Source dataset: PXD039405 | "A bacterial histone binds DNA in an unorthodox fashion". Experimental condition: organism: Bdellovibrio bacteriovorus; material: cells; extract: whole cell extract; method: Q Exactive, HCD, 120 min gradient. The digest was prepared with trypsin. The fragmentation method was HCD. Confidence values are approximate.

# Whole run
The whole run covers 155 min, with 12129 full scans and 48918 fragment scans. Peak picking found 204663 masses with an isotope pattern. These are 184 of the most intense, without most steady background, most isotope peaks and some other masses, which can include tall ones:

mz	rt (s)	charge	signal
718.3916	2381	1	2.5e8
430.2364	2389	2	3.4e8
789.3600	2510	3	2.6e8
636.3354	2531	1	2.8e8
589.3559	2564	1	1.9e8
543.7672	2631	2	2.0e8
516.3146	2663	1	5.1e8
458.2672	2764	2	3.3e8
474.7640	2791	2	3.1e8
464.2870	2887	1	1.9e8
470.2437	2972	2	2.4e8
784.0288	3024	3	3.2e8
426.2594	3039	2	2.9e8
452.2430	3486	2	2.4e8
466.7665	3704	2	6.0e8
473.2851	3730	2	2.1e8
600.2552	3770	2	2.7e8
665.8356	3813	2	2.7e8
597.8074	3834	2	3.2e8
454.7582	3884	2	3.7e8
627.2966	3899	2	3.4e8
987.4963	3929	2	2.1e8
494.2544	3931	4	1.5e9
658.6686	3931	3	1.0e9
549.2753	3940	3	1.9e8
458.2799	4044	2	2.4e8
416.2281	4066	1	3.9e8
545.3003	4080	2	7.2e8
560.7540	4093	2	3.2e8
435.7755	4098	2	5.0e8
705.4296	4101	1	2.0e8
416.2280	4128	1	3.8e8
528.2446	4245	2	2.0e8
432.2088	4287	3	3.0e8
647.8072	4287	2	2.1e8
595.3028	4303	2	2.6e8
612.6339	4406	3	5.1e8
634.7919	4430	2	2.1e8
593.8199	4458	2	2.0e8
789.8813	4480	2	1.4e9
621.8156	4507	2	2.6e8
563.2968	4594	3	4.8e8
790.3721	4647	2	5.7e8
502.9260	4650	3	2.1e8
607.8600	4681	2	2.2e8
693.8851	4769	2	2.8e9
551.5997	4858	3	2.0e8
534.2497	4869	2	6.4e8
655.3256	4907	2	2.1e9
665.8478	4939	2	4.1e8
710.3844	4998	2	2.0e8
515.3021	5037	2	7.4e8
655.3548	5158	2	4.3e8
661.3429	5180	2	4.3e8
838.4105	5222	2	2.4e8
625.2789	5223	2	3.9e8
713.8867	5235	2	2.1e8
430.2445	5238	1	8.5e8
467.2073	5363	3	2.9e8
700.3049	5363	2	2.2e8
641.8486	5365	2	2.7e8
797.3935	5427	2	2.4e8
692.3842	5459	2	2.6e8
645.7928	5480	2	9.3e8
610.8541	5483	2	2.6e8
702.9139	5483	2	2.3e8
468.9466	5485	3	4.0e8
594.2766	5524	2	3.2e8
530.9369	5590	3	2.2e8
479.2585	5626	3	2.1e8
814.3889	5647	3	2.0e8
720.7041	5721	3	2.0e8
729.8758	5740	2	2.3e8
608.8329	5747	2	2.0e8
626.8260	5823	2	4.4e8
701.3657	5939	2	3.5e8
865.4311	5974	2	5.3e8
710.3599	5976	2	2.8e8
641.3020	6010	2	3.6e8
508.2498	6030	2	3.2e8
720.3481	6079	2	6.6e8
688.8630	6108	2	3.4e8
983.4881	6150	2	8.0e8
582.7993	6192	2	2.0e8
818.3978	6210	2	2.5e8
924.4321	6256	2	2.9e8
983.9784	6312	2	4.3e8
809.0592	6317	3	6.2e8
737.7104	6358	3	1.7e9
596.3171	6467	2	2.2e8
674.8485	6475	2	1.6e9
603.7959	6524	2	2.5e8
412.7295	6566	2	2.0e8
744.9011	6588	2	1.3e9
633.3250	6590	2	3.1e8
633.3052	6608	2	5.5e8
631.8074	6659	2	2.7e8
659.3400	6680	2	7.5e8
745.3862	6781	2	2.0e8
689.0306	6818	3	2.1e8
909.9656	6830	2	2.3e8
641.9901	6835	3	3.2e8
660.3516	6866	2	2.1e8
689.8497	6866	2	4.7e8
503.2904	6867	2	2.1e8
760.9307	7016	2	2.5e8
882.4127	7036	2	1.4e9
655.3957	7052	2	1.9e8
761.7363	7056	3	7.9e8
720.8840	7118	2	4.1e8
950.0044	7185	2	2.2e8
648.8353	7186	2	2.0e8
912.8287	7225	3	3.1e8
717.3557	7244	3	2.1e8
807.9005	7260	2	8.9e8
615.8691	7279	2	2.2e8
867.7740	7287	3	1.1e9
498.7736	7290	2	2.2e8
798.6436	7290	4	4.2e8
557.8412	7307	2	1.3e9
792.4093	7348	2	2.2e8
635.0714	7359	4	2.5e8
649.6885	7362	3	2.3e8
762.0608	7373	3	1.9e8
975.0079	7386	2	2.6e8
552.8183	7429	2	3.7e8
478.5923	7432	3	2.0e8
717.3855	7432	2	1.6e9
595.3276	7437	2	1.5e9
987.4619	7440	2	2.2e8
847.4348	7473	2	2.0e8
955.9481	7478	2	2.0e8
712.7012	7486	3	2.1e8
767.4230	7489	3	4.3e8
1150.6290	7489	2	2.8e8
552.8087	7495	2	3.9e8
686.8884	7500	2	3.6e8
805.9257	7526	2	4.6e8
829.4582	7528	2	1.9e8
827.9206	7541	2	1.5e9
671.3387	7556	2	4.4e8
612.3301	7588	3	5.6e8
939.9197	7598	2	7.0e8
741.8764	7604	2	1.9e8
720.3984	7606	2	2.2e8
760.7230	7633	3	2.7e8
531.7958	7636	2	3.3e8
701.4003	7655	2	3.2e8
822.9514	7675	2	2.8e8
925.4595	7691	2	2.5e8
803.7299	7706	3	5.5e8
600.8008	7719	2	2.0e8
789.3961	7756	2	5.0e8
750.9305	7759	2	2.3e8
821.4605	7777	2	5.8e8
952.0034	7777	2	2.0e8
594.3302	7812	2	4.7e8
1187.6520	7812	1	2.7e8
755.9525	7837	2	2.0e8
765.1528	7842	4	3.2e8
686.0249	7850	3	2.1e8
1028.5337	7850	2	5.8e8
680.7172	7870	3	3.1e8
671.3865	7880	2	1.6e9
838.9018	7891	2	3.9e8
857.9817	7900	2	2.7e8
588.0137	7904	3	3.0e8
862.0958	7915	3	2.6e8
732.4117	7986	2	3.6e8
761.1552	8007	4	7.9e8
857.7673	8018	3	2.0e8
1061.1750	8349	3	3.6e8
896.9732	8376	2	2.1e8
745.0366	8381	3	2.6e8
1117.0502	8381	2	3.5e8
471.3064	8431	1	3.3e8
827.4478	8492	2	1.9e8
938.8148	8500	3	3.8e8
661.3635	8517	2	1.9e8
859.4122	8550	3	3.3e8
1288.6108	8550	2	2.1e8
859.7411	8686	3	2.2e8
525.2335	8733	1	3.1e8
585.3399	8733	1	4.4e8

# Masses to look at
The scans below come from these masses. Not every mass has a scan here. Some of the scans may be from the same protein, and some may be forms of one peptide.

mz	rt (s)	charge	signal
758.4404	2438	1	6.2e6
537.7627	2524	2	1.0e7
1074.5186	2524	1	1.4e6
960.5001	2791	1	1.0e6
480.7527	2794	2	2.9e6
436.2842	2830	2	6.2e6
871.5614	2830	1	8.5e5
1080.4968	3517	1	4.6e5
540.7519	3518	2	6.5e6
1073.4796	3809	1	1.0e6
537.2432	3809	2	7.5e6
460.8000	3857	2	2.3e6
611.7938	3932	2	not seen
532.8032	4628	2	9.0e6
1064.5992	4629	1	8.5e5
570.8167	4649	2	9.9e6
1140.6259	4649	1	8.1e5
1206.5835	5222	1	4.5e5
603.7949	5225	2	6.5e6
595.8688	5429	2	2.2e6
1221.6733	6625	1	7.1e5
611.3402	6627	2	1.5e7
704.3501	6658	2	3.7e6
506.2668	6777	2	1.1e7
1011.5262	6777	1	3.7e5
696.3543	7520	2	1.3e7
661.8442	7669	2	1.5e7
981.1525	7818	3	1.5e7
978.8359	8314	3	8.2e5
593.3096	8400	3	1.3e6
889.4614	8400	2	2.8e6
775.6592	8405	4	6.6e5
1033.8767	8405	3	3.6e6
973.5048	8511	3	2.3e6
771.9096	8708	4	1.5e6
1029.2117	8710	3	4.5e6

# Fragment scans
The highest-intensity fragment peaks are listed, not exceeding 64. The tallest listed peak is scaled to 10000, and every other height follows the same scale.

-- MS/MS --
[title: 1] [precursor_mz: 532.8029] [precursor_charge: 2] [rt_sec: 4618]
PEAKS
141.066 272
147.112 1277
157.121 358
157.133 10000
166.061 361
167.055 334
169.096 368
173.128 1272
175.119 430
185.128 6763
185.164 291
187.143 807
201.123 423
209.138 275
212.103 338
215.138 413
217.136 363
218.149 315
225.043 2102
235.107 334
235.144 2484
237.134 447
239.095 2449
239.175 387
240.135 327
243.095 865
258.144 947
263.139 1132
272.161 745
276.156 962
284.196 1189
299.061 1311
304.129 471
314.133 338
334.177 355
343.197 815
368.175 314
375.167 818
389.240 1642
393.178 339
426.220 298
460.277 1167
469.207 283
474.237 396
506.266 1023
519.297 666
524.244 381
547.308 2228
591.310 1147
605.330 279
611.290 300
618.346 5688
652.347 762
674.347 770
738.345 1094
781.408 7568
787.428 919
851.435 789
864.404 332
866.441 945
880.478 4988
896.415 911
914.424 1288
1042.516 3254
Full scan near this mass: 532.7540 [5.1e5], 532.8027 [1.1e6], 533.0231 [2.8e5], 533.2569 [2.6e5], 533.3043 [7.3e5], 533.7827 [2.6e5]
Peptide: AIVYASALEK, probability 99%
What each peak is:
* 147.112 = y1
* 276.156 = y2
* 389.240 = y3
* 460.277 = y4
* 547.308 = y5
* 618.346 = y6
* 781.408 = y7
* 880.478 = y8
* 185.128 = b2
* 284.196 = b3
* 605.330 = b6
* 258.144 = y2-H2O
* 157.133 = a2
* 235.107 = int. YA
* 235.144 = int. VY-CO
* 263.139 = int. VY
* 272.161 = int. SAL
* 334.177 = int. VYA
* 343.197 = int. ASAL
* 393.178 = int. YASA

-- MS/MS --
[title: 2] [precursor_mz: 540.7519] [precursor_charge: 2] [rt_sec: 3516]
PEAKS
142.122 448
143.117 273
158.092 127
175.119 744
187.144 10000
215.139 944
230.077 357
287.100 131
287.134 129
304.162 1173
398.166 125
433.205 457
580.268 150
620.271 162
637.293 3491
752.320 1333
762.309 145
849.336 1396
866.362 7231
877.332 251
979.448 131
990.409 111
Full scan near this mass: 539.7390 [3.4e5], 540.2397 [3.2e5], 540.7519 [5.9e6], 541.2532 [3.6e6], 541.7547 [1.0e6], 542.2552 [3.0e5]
Peptide: TINDGFEER, probability 99%
What each peak is:
* 175.119 = y1
* 304.162 = y2
* 433.205 = y3
* 580.268 = y4
* 637.293 = y5
* 752.320 = y6
* 866.362 = y7
* 979.448 = y8
* 215.139 = b2
* 158.092 = y1-NH3
* 287.134 = y2-NH3
* 620.271 = y5-NH3
* 849.336 = y7-NH3
* 187.144 = a2
* 230.077 = int. ND
* 287.100 = int. NDG

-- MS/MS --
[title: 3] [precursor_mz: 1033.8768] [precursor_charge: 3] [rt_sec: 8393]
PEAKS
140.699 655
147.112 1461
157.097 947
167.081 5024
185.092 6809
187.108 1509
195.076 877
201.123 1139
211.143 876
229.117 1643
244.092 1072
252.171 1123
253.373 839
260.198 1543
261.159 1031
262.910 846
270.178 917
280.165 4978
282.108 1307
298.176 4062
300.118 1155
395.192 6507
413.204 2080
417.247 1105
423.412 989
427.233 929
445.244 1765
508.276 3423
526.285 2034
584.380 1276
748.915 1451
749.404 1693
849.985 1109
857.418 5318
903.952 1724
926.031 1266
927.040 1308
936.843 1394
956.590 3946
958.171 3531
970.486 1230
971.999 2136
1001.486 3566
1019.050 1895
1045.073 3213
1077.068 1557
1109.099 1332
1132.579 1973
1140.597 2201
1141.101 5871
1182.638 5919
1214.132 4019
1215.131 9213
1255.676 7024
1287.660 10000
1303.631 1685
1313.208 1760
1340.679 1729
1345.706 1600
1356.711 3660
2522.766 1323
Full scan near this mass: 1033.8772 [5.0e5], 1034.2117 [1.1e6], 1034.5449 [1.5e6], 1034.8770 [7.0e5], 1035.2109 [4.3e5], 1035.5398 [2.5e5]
Peptide: LDPSIFFQDADQLIRPSTAYVM[+15.9949]TTLLK, probability 90%
What each peak is:
* 147.112 = y1
* 260.198 = y2
* 748.915 = y13^2
* 926.031 = y16^2
* 1019.050 = y18^2
* 1140.597 = y20^2
* 1214.132 = y21^2
* 1287.660 = y22^2
* 229.117 = b2
* 413.204 = b4
* 526.285 = b5
* 395.192 = b4-H2O
* 508.276 = b5-H2O
* 201.123 = a2
* 298.176 = a3
* 282.108 = int. DPS-H2O
* 300.118 = int. DPS
* 445.244 = int. PSIF
* 1141.101 = y20^2+i

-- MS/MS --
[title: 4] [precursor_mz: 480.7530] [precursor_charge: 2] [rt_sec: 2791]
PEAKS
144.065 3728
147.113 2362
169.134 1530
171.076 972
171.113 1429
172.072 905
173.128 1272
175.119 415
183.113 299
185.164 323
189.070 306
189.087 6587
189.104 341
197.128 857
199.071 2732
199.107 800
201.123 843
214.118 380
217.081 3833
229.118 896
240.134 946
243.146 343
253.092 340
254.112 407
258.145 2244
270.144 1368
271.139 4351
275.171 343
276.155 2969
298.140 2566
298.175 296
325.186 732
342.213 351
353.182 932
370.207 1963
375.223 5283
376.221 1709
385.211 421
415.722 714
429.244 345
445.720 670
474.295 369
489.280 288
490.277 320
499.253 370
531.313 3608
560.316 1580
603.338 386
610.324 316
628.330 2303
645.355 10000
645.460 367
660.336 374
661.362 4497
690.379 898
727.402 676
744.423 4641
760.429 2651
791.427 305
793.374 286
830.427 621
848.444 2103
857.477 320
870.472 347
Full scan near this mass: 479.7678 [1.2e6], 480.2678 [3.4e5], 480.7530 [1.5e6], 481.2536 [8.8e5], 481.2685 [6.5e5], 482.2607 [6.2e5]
Peptide: DTVNGVVEK, probability 99%
What each peak is:
* 147.113 = y1
* 276.155 = y2
* 375.223 = y3
* 474.295 = y4
* 531.313 = y5
* 645.355 = y6
* 744.423 = y7
* 217.081 = b2
* 258.145 = y2-H2O
* 628.330 = y6-NH3
* 727.402 = y7-NH3
* 199.071 = b2-H2O
* 298.140 = b3-H2O
* 189.087 = a2
* 172.072 = int. NG
* 173.128 = int. TV-CO
* 183.113 = int. TV-H2O
* 201.123 = int. TV
* 214.118 = int. VN
* 229.118 = int. VE
* 271.139 = int. VNG
* 370.207 = int. VNGV
Probable co-eluting peptide: TPVTASNIR [z=2] - y1 175.119, b2 199.107, b3 298.175, y4 489.280, y5 560.316, y6 661.362, y7 760.429, y8 857.477

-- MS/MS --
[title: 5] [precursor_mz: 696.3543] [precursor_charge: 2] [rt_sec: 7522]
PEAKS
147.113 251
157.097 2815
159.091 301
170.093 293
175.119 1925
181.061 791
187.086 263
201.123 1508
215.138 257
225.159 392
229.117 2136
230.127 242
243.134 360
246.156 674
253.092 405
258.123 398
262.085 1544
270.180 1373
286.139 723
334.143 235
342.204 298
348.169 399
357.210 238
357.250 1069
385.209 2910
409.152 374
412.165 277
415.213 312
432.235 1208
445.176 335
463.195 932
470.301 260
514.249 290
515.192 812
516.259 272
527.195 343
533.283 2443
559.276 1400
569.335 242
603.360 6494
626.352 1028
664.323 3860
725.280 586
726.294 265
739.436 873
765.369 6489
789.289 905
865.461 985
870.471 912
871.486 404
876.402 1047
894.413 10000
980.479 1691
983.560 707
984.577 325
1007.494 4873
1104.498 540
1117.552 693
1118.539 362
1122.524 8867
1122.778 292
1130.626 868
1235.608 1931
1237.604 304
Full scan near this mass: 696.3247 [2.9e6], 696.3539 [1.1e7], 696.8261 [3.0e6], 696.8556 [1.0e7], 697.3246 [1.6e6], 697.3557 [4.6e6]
Peptide: GVIDIETMTWAR, probability 99%
What each peak is:
* 175.119 = y1
* 246.156 = y2
* 432.235 = y3
* 533.283 = y4
* 664.323 = y5
* 765.369 = y6
* 894.413 = y7
* 1007.494 = y8
* 1122.524 = y9
* 1235.608 = y10
* 157.097 = b2
* 270.180 = b3
* 385.209 = b4
* 415.213 = y3-NH3
* 516.259 = y4-NH3
* 876.402 = y7-H2O
* 357.210 = a4
* 201.123 = int. ID-CO
* 215.138 = int. IE-CO
* 229.117 = int. ID
* 230.127 = int. WA-CO
* 243.134 = int. IE
* 258.123 = int. WA
* 334.143 = int. TMT
* 342.204 = int. IDI
* 159.091 = W immonium

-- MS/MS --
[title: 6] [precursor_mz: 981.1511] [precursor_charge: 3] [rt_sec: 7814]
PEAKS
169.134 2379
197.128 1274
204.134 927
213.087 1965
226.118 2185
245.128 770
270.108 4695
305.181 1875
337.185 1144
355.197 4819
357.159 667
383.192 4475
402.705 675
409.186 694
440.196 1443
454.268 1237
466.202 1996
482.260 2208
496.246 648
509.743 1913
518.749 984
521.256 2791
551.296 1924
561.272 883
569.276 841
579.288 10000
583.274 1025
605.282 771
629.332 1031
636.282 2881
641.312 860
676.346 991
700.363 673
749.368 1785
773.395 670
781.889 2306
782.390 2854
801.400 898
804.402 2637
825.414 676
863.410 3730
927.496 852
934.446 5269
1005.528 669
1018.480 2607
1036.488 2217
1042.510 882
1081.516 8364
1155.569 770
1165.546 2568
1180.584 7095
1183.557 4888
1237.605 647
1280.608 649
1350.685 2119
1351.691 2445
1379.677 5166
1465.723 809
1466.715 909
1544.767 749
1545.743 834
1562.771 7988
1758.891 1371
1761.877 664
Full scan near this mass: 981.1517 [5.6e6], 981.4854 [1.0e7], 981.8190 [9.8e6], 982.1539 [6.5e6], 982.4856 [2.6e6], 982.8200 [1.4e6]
Peptide: AAHEGLPQMTFPVPDGIVFANIDSETGK, probability 99%
What each peak is:
* 204.134 = y2
* 305.181 = y3
* 521.256 = y5
* 636.282 = y6
* 749.368 = y7
* 863.410 = y8
* 934.446 = y9
* 1081.516 = y10
* 1180.584 = y11
* 1350.685 = y13
* 1465.723 = y14
* 1562.771 = y15
* 781.889 = y15^2
* 1758.891 = y17
* 409.186 = b4
* 466.202 = b5
* 579.288 = b6
* 676.346 = b7
* 804.402 = b8
* 402.705 = b8^2
* 1036.488 = b10
* 518.749 = b10^2
* 1183.557 = b11
* 1280.608 = b12
* 1379.677 = b13
* 1761.877 = b17
* 1544.767 = y15-H2O
* 1545.743 = y15-NH3
* 561.272 = b6-H2O
* 1018.480 = b10-H2O
* 509.743 = b10-H2O^2
* 1165.546 = b11-H2O
* 583.274 = b11-H2O^2
* 551.296 = a6
* 1155.569 = a11
* 1351.691 = a13
* 169.134 = int. PV-CO
* 197.128 = int. PV
* 213.087 = int. PD
* 226.118 = int. PQ
* 245.128 = int. FP
* 270.108 = int. PDG
* 357.159 = int. PQM
* 383.192 = int. PDGI
* 482.260 = int. PDGIV
* 629.332 = int. PDGIVF
* 782.390 = y15^2+i
* 1466.715 = y14+i

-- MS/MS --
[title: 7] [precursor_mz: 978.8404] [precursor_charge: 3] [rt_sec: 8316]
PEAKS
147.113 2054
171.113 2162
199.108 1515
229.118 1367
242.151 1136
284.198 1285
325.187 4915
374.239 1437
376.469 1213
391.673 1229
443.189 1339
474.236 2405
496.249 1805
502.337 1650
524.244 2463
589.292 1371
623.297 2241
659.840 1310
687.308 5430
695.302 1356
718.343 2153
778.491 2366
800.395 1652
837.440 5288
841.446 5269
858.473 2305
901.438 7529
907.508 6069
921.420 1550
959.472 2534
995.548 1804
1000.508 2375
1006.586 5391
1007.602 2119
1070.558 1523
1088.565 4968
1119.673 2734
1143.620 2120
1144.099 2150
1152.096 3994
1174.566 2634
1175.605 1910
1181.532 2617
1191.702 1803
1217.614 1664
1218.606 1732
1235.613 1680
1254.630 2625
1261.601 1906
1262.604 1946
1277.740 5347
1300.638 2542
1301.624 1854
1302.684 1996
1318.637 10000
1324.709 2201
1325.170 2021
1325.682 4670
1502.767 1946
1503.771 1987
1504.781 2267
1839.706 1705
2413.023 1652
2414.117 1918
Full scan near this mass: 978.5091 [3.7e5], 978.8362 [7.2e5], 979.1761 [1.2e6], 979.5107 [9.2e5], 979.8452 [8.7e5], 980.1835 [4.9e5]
Peptide: LGIYSPLNPDFTLALGSSSVTLYEM[+15.9949]TK isolated at M+1, probability 90%
What each peak is:
* 147.113 = y1
* 524.244 = y4
* 687.308 = y5
* 800.395 = y6
* 901.438 = y7
* 1000.508 = y8
* 1174.566 = y10
* 1261.601 = y11
* 1318.637 = y12
* 1152.096 = y21^2
* 171.113 = b2
* 284.198 = b3
* 858.473 = b8
* 1070.558 = b10
* 1217.614 = b11
* 1502.767 = b14
* 837.440 = y7-CH4SO
* 1254.630 = y12-CH4SO
* 1235.613 = y23-NH3^2
* 841.446 = b8-NH3
* 1300.638 = b12-H2O
* 1301.624 = b12-NH3
* 242.151 = int. ALG
* 325.187 = int. PLN
* 1262.604 = y11+i
* 1503.771 = b14+i
* 1504.781 = b14+2i

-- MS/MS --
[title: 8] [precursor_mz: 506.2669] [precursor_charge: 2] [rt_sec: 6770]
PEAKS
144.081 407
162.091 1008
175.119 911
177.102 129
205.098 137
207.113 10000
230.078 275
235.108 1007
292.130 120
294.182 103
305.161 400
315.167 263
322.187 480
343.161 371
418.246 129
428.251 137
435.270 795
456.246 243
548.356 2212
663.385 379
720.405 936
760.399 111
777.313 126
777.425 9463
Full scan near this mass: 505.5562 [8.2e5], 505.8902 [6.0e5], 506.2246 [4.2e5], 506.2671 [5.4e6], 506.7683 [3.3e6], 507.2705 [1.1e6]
Peptide: SFGGDILFR, probability 99%
What each peak is:
* 175.119 = y1
* 322.187 = y2
* 435.270 = y3
* 548.356 = y4
* 663.385 = y5
* 720.405 = y6
* 777.425 = y7
* 235.108 = b2
* 292.130 = b3
* 305.161 = y2-NH3
* 418.246 = y3-NH3
* 760.399 = y7-NH3
* 207.113 = a2
* 177.102 = int. FG-CO
* 205.098 = int. FG
* 230.078 = int. GGD
* 343.161 = int. GGDI

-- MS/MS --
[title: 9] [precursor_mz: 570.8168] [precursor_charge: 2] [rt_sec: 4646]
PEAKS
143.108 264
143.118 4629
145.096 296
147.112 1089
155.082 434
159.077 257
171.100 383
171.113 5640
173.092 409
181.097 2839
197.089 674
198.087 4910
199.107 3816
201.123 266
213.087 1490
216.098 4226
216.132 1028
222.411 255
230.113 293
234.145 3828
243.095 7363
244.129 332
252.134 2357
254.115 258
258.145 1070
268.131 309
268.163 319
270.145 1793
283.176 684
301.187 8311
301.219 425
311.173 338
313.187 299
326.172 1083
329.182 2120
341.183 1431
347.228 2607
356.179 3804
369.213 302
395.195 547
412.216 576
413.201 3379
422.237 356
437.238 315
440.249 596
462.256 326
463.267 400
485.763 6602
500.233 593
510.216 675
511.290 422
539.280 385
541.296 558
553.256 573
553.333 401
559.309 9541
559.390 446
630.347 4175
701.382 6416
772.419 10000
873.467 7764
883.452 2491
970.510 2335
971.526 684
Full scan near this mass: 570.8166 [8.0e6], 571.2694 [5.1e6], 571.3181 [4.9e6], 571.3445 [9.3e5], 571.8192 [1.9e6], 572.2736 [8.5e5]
Peptide: GLPTAAAPDLSK, probability 99%
What each peak is:
* 147.112 = y1
* 234.145 = y2
* 347.228 = y3
* 462.256 = y4
* 559.309 = y5
* 630.347 = y6
* 701.382 = y7
* 772.419 = y8
* 873.467 = y9
* 437.238 = y9^2
* 970.510 = y10
* 485.763 = y10^2
* 171.113 = b2
* 268.163 = b3
* 369.213 = b4
* 440.249 = b5
* 511.290 = b6
* 216.132 = y2-H2O
* 541.296 = y5-H2O
* 422.237 = b5-H2O
* 143.118 = a2
* 145.096 = int. TA-CO
* 155.082 = int. TA-H2O
* 173.092 = int. TA
* 181.097 = int. PT-H2O
* 199.107 = int. PT
* 201.123 = int. LS
* 213.087 = int. PD
* 244.129 = int. TAA
* 252.134 = int. PTA-H2O
* 270.145 = int. PTA
* 311.173 = int. AAAP
* 326.172 = int. PDL
* 341.183 = int. PTAA
* 412.216 = int. PTAAA
* 413.201 = int. PDLS

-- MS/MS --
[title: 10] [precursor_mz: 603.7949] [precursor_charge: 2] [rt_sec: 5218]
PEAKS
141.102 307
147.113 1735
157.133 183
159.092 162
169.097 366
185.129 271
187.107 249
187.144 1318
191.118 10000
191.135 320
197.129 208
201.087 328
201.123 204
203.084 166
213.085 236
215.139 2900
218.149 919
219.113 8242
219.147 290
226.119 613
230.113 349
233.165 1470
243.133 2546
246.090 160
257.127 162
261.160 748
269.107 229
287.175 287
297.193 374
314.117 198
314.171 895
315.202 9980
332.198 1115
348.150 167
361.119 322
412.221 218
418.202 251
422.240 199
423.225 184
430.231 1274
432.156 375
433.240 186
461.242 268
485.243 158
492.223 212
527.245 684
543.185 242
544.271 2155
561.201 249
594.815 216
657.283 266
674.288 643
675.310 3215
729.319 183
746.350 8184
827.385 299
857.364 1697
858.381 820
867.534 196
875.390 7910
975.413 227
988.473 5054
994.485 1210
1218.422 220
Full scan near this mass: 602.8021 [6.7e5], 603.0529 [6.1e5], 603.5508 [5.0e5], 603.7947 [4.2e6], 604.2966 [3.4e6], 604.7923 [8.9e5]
Peptide: AFLEAMNDPAK, probability 99%
What each peak is:
* 147.113 = y1
* 218.149 = y2
* 315.202 = y3
* 430.231 = y4
* 544.271 = y5
* 675.310 = y6
* 746.350 = y7
* 875.390 = y8
* 988.473 = y9
* 219.113 = b2
* 332.198 = b3
* 461.242 = b4
* 201.123 = y2-NH3
* 297.193 = y3-H2O
* 412.221 = y4-H2O
* 527.245 = y5-NH3
* 729.319 = y7-NH3
* 191.118 = a2
* 141.102 = int. PA-CO
* 169.097 = int. PA
* 201.087 = int. EA
* 203.084 = int. AM
* 213.085 = int. DP
* 215.139 = int. LE-CO
* 233.165 = int. FL-CO
* 243.133 = int. LE
* 246.090 = int. MN
* 261.160 = int. FL
* 314.171 = int. LEA
* 361.119 = int. MND
* 432.156 = int. AMND

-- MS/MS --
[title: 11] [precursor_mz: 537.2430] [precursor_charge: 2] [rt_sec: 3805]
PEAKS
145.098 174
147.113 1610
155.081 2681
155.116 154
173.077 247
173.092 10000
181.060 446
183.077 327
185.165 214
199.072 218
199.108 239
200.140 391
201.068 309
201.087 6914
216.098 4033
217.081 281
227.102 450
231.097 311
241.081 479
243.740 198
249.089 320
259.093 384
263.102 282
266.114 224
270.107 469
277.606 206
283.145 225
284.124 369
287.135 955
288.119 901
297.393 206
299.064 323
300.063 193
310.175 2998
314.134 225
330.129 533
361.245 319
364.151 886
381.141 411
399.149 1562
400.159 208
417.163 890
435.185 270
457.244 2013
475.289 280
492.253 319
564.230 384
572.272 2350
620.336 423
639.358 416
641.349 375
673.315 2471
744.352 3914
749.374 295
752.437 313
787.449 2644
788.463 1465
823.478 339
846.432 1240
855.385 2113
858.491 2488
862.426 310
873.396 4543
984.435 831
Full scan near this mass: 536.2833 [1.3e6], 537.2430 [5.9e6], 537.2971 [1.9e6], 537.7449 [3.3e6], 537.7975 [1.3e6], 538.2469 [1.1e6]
Peptide: AEEATDFYK, probability 99%
What each peak is:
* 147.113 = y1
* 310.175 = y2
* 457.244 = y3
* 572.272 = y4
* 673.315 = y5
* 744.352 = y6
* 873.396 = y7
* 201.087 = b2
* 330.129 = b3
* 855.385 = y7-H2O
* 984.435 = y8-H2O
* 183.077 = b2-H2O
* 173.092 = a2
* 199.072 = int. TD-H2O
* 217.081 = int. TD
* 231.097 = int. EE-CO
* 241.081 = int. EE-H2O
* 259.093 = int. EE
* 263.102 = int. DF
* 270.107 = int. ATD-H2O
* 288.119 = int. ATD
* 364.151 = int. TDF
* 417.163 = int. EATD
* 435.185 = int. ATDF

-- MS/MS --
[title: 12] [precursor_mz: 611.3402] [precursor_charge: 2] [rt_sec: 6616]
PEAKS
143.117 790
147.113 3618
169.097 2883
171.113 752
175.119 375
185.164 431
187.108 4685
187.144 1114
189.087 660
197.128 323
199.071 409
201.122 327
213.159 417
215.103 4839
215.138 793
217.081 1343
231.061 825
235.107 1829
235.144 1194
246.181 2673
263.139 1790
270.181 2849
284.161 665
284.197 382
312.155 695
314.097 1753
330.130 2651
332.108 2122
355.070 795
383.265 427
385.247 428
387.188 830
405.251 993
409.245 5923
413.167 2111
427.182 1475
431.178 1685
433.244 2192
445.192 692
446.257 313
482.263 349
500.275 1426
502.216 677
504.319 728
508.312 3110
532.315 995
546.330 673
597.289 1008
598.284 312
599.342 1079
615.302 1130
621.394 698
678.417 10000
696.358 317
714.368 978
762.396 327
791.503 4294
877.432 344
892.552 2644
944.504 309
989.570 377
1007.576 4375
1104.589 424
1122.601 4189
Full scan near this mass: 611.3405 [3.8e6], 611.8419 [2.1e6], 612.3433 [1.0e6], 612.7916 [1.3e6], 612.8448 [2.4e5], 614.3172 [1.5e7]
Peptide: VDDTLGLVYVK, probability 99%
What each peak is:
* 147.113 = y1
* 246.181 = y2
* 409.245 = y3
* 508.312 = y4
* 621.394 = y5
* 678.417 = y6
* 791.503 = y7
* 892.552 = y8
* 1007.576 = y9
* 1122.601 = y10
* 215.103 = b2
* 330.130 = b3
* 431.178 = b4
* 714.368 = b7
* 989.570 = y9-H2O
* 1104.589 = y10-H2O
* 413.167 = b4-H2O
* 696.358 = b7-H2O
* 187.108 = a2
* 143.117 = int. LG-CO
* 171.113 = int. LG
* 185.164 = int. LV-CO
* 187.144 = int. TL-CO
* 189.087 = int. DT-CO
* 197.128 = int. TL-H2O
* 199.071 = int. DT-H2O
* 213.159 = int. LV
* 215.138 = int. TL
* 217.081 = int. DT
* 231.061 = int. DD
* 235.144 = int. VY-CO
* 263.139 = int. VY
* 270.181 = int. GLV
* 284.197 = int. LGL
* 314.097 = int. DDT-H2O
* 332.108 = int. DDT
* 383.265 = int. LGLV
* 385.247 = int. TLGL
* 387.188 = int. DTLG
* 433.244 = int. GLVY
* 445.192 = int. DDTL

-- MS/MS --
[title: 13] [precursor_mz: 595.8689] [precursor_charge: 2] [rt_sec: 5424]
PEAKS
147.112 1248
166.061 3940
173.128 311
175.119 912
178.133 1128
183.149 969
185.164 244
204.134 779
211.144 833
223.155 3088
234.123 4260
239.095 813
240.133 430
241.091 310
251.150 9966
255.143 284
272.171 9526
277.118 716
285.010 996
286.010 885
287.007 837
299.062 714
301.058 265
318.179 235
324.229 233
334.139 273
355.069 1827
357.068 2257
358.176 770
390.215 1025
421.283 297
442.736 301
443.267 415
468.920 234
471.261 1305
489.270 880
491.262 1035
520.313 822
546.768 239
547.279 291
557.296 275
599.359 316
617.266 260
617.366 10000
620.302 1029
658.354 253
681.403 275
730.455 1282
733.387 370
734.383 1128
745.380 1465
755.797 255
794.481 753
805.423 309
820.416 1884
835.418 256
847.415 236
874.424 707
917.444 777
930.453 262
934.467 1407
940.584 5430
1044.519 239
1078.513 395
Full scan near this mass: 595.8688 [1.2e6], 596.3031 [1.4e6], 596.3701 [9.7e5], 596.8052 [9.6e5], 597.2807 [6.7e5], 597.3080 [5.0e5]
Peptide: LHPLLPPYIK, probability 99%
What each peak is:
* 147.112 = y1
* 520.313 = y4
* 617.366 = y5
* 730.455 = y6
* 940.584 = y8
* 251.150 = b2
* 223.155 = a2
* 324.229 = int. PLL
* 358.176 = int. PPY
* 421.283 = int. PLLP
* 471.261 = int. LPPY

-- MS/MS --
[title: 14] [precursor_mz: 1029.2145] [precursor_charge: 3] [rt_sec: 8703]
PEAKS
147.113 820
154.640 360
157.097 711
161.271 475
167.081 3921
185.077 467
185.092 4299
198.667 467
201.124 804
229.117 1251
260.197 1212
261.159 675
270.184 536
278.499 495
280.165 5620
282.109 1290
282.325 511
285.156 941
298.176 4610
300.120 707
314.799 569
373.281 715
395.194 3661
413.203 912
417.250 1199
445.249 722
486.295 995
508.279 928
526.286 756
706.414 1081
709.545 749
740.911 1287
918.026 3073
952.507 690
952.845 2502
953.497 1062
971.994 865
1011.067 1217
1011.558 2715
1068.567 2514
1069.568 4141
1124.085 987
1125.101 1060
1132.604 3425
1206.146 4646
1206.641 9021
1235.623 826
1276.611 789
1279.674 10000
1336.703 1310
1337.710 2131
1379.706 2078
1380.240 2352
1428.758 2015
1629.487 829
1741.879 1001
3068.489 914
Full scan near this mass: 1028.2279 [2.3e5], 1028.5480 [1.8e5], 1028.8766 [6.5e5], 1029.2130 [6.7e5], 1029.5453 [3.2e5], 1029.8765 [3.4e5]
Peptide: LDPSIFFQDADQLIRPSTAYVMTTLLK isolated at M+2, probability 99%
What each peak is:
* 147.113 = y1
* 260.197 = y2
* 373.281 = y3
* 706.414 = y6
* 740.911 = y13^2
* 918.026 = y16^2
* 1011.067 = y18^2
* 1068.567 = y19^2
* 1132.604 = y20^2
* 1206.146 = y21^2
* 1279.674 = y22^2
* 1379.706 = y24^2
* 952.507 = y25^3
* 229.117 = b2
* 413.203 = b4
* 526.286 = b5
* 1124.085 = y20-NH3^2
* 395.194 = b4-H2O
* 508.279 = b5-H2O
* 1741.879 = b15-H2O
* 201.124 = a2
* 298.176 = a3
* 157.097 = int. PS-CO
* 167.081 = int. PS-H2O
* 185.092 = int. PS
* 261.159 = int. IF
* 282.109 = int. DPS-H2O
* 300.120 = int. DPS
* 952.845 = y25^3+i
* 1206.641 = y21^2+i

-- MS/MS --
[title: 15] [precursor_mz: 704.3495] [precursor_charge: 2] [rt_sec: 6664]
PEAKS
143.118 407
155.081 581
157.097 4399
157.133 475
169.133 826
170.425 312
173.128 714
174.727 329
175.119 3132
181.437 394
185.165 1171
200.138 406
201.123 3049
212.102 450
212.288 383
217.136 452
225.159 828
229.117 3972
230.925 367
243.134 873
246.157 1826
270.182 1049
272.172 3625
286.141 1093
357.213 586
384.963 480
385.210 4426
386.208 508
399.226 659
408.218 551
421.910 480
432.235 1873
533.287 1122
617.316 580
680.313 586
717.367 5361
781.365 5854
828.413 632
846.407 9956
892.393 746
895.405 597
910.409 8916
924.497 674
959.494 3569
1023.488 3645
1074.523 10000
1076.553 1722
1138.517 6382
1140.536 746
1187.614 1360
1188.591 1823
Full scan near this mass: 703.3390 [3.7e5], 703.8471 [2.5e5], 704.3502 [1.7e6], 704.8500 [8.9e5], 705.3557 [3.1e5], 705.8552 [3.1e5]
Compared with scan 5, the neutral mass is about 15.99 Da heavier. Shared peaks include scan 5's b2, b3, b4, y1, y2, y3 and y4. Moved by the same mass: that scan's y5 to 680.313, y6 to 781.365, y7 to 910.409, y8 to 1023.488, y9 to 1138.517.
Peptide: GVIDIETM[+15.9949]TWAR, probability 99%
What each peak is:
* 175.119 = y1
* 246.157 = y2
* 432.235 = y3
* 533.287 = y4
* 680.313 = y5
* 781.365 = y6
* 910.409 = y7
* 1023.488 = y8
* 1138.517 = y9
* 157.097 = b2
* 270.182 = b3
* 385.210 = b4
* 717.367 = y6-CH4SO
* 846.407 = y7-CH4SO
* 892.393 = y7-H2O
* 959.494 = y8-CH4SO
* 1074.523 = y9-CH4SO
* 357.213 = a4
* 201.123 = int. ID-CO
* 229.117 = int. ID
* 243.134 = int. IE

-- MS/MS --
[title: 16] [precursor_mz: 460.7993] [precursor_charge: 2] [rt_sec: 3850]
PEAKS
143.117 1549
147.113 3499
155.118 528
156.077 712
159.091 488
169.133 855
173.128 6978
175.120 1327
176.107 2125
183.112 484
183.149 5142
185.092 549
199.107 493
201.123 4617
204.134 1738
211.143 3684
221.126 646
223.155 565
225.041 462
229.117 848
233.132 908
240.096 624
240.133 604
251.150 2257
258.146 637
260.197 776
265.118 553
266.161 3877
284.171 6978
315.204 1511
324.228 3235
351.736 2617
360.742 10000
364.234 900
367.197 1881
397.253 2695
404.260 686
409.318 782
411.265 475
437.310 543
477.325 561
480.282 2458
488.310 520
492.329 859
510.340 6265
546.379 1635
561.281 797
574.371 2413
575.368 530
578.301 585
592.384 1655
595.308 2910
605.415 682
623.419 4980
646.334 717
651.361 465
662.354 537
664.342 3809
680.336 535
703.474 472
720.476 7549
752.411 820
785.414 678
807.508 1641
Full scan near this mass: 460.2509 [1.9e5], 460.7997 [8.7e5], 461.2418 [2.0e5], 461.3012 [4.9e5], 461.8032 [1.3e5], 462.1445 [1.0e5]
Peptide: LSPLLIHK, probability 50%; else ISPLLIHK, probability 50%
Mass alone cannot separate the I and L versions.
What each peak is for the leading candidate:
* 147.113 = y1
* 284.171 = y2
* 397.253 = y3
* 510.340 = y4
* 623.419 = y5
* 720.476 = y6
* 360.742 = y6^2
* 807.508 = y7
* 404.260 = y7^2
* 201.123 = b2
* 266.161 = y2-H2O
* 492.329 = y4-H2O
* 183.112 = b2-H2O
* 173.128 = a2
* 183.149 = int. PL-CO
* 185.092 = int. SP
* 211.143 = int. PL
* 223.155 = int. IH-CO
* 251.150 = int. IH
* 324.228 = int. PLL
* 364.234 = int. LIH
* 437.310 = int. PLLI
* 574.371 = int. PLLIH

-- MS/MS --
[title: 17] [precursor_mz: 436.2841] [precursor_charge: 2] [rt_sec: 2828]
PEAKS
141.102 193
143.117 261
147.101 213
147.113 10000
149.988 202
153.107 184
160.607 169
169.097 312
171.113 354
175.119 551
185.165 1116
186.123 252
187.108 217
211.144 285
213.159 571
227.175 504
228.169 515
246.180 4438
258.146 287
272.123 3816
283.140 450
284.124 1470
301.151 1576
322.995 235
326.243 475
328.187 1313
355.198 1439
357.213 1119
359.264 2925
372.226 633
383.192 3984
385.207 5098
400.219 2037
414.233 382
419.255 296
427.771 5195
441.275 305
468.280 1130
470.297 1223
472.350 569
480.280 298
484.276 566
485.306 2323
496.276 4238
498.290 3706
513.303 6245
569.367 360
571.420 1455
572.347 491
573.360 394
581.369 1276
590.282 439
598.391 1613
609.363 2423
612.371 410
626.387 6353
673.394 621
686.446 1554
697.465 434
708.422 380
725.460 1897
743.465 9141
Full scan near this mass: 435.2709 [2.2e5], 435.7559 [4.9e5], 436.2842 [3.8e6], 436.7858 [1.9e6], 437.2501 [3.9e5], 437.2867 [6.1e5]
Peptide: KGDVILVK, probability 99%
What each peak is:
* 147.113 = y1
* 246.180 = y2
* 359.264 = y3
* 472.350 = y4
* 571.420 = y5
* 686.446 = y6
* 743.465 = y7
* 186.123 = b2
* 301.151 = b3
* 400.219 = b4
* 513.303 = b5
* 626.387 = b6
* 725.460 = b7
* 228.169 = y4-NH3^2
* 169.097 = b2-NH3
* 283.140 = b3-H2O
* 284.124 = b3-NH3
* 383.192 = b4-NH3
* 496.276 = b5-NH3
* 609.363 = b6-NH3
* 708.422 = b7-NH3
* 372.226 = a4
* 485.306 = a5
* 598.391 = a6
* 697.465 = a7
* 427.771 = precursor-NH3^2
* 185.165 = int. VI-CO
* 213.159 = int. VI
* 227.175 = int. IL
* 272.123 = int. GDV
* 326.243 = int. VIL
* 328.187 = int. DVI
* 385.207 = int. GDVI

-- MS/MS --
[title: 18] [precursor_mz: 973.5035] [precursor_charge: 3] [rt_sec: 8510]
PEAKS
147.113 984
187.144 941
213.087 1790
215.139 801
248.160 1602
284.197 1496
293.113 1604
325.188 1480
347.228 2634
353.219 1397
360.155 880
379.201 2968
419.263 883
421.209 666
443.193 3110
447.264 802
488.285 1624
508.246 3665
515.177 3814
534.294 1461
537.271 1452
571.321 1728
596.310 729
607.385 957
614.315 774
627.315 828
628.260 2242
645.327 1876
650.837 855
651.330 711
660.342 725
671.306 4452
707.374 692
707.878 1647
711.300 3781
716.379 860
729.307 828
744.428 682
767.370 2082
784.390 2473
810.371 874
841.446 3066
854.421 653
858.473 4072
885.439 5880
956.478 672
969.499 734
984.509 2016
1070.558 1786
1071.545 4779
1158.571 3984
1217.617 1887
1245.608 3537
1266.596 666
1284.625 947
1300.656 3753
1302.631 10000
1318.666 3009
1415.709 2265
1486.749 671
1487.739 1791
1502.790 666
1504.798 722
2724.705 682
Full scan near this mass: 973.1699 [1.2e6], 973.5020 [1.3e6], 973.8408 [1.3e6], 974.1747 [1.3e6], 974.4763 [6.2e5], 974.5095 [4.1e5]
Peptide: LGIYSPLNPDFTLALGSSSVTLYEMTK isolated at M+1, probability 99%
What each peak is:
* 147.113 = y1
* 248.160 = y2
* 379.201 = y3
* 508.246 = y4
* 671.306 = y5
* 784.390 = y6
* 885.439 = y7
* 984.509 = y8
* 1071.545 = y9
* 1158.571 = y10
* 1245.608 = y11
* 1302.631 = y12
* 1415.709 = y13
* 1486.749 = y14
* 284.197 = b3
* 447.264 = b4
* 534.294 = b5
* 744.428 = b7
* 858.473 = b8
* 1070.558 = b10
* 1217.617 = b11
* 1318.666 = b12
* 1502.790 = b14
* 767.370 = y6-NH3
* 1284.625 = y12-H2O
* 841.446 = b8-NH3
* 1300.656 = b12-H2O
* 419.263 = a4
* 187.144 = int. TL-CO
* 213.087 = int. PD
* 215.139 = int. TL
* 293.113 = int. YE
* 325.188 = int. PLN
* 360.155 = int. PDF
* 421.209 = int. GIYS
* 645.327 = int. PDFTLA

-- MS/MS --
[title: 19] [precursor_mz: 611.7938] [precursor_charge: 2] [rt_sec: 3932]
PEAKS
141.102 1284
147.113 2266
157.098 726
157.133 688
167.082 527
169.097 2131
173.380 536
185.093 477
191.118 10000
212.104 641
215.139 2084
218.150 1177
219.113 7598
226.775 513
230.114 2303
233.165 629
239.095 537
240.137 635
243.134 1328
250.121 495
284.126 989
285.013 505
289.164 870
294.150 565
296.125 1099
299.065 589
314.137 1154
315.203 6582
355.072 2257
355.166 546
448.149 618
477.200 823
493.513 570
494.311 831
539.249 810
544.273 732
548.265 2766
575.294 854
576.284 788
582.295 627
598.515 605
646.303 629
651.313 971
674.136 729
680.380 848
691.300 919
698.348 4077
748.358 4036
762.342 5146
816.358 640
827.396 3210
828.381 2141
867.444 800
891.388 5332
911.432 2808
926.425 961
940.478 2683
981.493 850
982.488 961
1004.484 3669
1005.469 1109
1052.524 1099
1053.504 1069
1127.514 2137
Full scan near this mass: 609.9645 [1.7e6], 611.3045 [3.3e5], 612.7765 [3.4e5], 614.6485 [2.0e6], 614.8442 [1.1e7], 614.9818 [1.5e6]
Against scan 10, the neutral mass is about 16.00 Da heavier. Recurring here: that scan's b2, y1, y2, y3 and y5. Moved by the same mass: that scan's y7 to 762.342, y8 to 891.388.
Peptide: AFLEAM[+15.9949]NDPAK, probability 99%
What each peak is:
* 147.113 = y1
* 218.150 = y2
* 315.203 = y3
* 544.273 = y5
* 762.342 = y7
* 891.388 = y8
* 219.113 = b2
* 698.348 = y7-CH4SO
* 827.396 = y8-CH4SO
* 940.478 = y9-CH4SO
* 191.118 = a2
* 141.102 = int. PA-CO
* 169.097 = int. PA
* 215.139 = int. LE-CO
* 243.134 = int. LE
* 284.126 = int. DPA
* 448.149 = int. AM[+15.9949]ND

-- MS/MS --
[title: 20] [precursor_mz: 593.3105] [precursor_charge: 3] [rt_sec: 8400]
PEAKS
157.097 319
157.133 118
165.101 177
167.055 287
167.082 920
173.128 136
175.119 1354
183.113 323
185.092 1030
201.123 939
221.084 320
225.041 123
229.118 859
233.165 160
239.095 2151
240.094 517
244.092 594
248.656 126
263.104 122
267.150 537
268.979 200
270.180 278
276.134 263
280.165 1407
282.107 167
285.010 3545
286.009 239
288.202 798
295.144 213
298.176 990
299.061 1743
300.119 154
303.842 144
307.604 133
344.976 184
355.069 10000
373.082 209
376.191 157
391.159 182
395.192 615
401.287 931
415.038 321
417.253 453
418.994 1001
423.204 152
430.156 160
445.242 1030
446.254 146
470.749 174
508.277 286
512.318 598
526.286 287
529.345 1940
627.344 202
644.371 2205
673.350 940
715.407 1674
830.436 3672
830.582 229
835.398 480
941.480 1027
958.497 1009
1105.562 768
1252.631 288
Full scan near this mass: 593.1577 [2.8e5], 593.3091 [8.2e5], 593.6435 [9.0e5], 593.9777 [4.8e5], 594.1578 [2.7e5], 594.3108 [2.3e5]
Peptide: LDPSIFFQDADQLIR, probability 99%
What each peak is:
* 175.119 = y1
* 288.202 = y2
* 401.287 = y3
* 529.345 = y4
* 644.371 = y5
* 715.407 = y6
* 830.436 = y7
* 958.497 = y8
* 1105.562 = y9
* 1252.631 = y10
* 229.118 = b2
* 526.286 = b5
* 673.350 = b6
* 512.318 = y4-NH3
* 627.344 = y5-NH3
* 470.749 = y8-H2O^2
* 395.192 = b4-H2O
* 508.277 = b5-H2O
* 201.123 = a2
* 298.176 = a3
* 157.097 = int. PS-CO
* 167.082 = int. PS-H2O
* 185.092 = int. PS
* 244.092 = int. QD
* 267.150 = int. FF-CO
* 276.134 = int. FQ
* 282.107 = int. DPS-H2O
* 295.144 = int. FF
* 300.119 = int. DPS
* 391.159 = int. FQD
* 423.204 = int. FFQ
* 430.156 = int. QDAD
* 445.242 = int. PSIF

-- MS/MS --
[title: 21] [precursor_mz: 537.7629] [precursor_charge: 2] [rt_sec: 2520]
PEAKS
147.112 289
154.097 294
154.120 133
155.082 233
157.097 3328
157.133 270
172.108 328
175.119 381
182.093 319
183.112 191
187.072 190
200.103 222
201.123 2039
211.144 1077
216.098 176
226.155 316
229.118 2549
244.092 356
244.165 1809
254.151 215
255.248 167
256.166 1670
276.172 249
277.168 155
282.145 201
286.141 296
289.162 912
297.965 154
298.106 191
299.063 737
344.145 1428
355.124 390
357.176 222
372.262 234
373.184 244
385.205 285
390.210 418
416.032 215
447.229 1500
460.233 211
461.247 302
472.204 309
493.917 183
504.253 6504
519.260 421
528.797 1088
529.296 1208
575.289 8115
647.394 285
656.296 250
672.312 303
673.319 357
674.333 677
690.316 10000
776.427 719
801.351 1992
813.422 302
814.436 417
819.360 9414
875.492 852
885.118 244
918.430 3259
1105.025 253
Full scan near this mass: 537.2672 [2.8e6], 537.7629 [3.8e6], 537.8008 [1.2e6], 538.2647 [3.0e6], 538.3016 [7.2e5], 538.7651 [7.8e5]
Peptide: GVVEDAGGTGGR, probability 99%
What each peak is:
* 175.119 = y1
* 289.162 = y3
* 390.210 = y4
* 447.229 = y5
* 504.253 = y6
* 575.289 = y7
* 690.316 = y8
* 819.360 = y9
* 918.430 = y10
* 157.097 = b2
* 256.166 = b3
* 385.205 = b4
* 373.184 = y4-NH3
* 672.312 = y8-H2O
* 801.351 = y9-H2O
* 187.072 = int. DA
* 201.123 = int. VE-CO
* 216.098 = int. GGT
* 229.118 = int. VE
* 244.092 = int. DAG
* 344.145 = int. VED

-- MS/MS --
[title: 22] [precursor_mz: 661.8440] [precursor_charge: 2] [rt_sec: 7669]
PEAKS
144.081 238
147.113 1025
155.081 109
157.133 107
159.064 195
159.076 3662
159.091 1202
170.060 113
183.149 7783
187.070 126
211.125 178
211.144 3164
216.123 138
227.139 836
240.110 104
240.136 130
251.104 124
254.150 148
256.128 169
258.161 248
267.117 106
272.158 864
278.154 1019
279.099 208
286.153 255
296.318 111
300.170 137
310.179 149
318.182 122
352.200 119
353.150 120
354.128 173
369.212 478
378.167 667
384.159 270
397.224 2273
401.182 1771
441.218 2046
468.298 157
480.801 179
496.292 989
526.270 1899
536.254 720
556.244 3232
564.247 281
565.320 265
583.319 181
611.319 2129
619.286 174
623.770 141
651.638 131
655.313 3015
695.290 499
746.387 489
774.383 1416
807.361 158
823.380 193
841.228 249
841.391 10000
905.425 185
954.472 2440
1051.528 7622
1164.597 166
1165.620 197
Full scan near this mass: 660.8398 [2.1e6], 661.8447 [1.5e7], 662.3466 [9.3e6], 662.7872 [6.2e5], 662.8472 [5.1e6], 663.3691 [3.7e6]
Peptide: SALPIWVDYMK, probability 99%
What each peak is:
* 147.113 = y1
* 278.154 = y2
* 441.218 = y3
* 556.244 = y4
* 655.313 = y5
* 841.391 = y6
* 954.472 = y7
* 1051.528 = y8
* 526.270 = y8^2
* 1164.597 = y9
* 159.076 = b2
* 272.158 = b3
* 369.212 = b4
* 823.380 = y6-H2O
* 254.150 = b3-H2O
* 183.149 = int. LP-CO
* 211.144 = int. LP
* 251.104 = int. DY-CO
* 258.161 = int. WV-CO
* 279.099 = int. DY
* 286.153 = int. WV
* 300.170 = int. IW
* 378.167 = int. VDY
* 397.224 = int. PIW
* 401.182 = int. WVD
* 496.292 = int. PIWV
* 564.247 = int. WVDY
* 611.319 = int. PIWVD
* 774.383 = int. PIWVDY
* 159.091 = W immonium

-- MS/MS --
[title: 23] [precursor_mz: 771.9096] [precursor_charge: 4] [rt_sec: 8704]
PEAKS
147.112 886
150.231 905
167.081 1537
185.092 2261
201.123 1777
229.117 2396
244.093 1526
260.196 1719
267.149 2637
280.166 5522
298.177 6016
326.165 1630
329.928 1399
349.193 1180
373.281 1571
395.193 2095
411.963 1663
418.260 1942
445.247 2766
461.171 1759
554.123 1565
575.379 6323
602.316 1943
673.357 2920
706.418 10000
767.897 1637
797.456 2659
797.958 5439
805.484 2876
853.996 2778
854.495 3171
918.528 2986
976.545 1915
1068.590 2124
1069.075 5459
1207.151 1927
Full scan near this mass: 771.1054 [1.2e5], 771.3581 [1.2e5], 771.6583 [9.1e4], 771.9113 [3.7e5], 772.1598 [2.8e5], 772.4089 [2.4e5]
Peptide: LDPSIFFQDADQLIRPSTAYVMTTLLK isolated at M+1, probability 85%
What each peak is:
* 147.112 = y1
* 260.196 = y2
* 373.281 = y3
* 575.379 = y5
* 706.418 = y6
* 805.484 = y7
* 797.456 = y14^2
* 853.996 = y15^2
* 1068.590 = y19^2
* 229.117 = b2
* 326.165 = b3
* 673.357 = b6
* 395.193 = b4-H2O
* 201.123 = a2
* 298.177 = a3
* 167.081 = int. PS-H2O
* 185.092 = int. PS
* 244.093 = int. QD
* 445.247 = int. PSIF
* 797.958 = y14^2+i
* 854.495 = y15^2+i

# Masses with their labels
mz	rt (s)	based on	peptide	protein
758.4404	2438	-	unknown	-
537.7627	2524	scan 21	GVVEDAGGTGGR	mrcA
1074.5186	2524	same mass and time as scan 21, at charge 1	GVVEDAGGTGGR	mrcA
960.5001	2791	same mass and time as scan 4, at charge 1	DTVNGVVEK	mrcA
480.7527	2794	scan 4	DTVNGVVEK	mrcA
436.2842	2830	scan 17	KGDVILVK	mrcA
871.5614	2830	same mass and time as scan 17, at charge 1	KGDVILVK	mrcA
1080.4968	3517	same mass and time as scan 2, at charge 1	TINDGFEER	mrcA
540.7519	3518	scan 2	TINDGFEER	mrcA
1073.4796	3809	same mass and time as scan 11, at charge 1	AEEATDFYK	mrcA
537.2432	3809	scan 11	AEEATDFYK	mrcA
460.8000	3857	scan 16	LSPLLIHK (I or L uncertain)	mrcA
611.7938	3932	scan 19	AFLEAM[+15.9949]NDPAK	mrcA
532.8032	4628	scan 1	AIVYASALEK	mrcA
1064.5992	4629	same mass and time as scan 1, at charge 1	AIVYASALEK	mrcA
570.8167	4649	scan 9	GLPTAAAPDLSK	mrcA
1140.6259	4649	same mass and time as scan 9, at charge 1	GLPTAAAPDLSK	mrcA
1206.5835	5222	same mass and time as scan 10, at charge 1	AFLEAMNDPAK	mrcA
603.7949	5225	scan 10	AFLEAMNDPAK	mrcA
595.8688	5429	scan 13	LHPLLPPYIK	mrcA
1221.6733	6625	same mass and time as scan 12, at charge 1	VDDTLGLVYVK	mrcA
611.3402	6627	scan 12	VDDTLGLVYVK	mrcA
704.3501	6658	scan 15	GVIDIETM[+15.9949]TWAR	mrcA
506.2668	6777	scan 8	SFGGDILFR	mrcA
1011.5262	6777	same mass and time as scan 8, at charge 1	SFGGDILFR	mrcA
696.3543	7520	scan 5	GVIDIETMTWAR	mrcA
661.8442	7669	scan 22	SALPIWVDYMK	mrcA
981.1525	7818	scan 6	AAHEGLPQMTFPVPDGIVFANIDSETGK	mrcA
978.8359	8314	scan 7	LGIYSPLNPDFTLALGSSSVTLYEM[+15.9949]TK isolated at M+1	mrcA
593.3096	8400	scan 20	LDPSIFFQDADQLIR	mrcA
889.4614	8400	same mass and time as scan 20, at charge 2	LDPSIFFQDADQLIR	mrcA
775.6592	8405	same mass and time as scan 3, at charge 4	LDPSIFFQDADQLIRPSTAYVM[+15.9949]TTLLK	mrcA
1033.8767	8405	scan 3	LDPSIFFQDADQLIRPSTAYVM[+15.9949]TTLLK	mrcA
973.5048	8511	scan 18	LGIYSPLNPDFTLALGSSSVTLYEMTK isolated at M+1	mrcA
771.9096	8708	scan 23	LDPSIFFQDADQLIRPSTAYVMTTLLK isolated at M+1	mrcA
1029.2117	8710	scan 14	LDPSIFFQDADQLIRPSTAYVMTTLLK isolated at M+2	mrcA

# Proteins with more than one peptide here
- Scans 1, 2, 3, 4, 5, 6, 7, 8, 9, 10, 11, 12, 13, 14, 15, 16, 17, 18, 19, 20, 21, 22 and 23: 18 peptides of Penicillin-binding protein 1A (mrcA, Q6MRC8). These scans cover residues 375-384, 387-406, 412-423, 445-452, 469-480, 536-545, 586-594, 624-650, 662-669, 694-702, 705-715, 729-767, 820-858 and 885-893 of its 898 residues.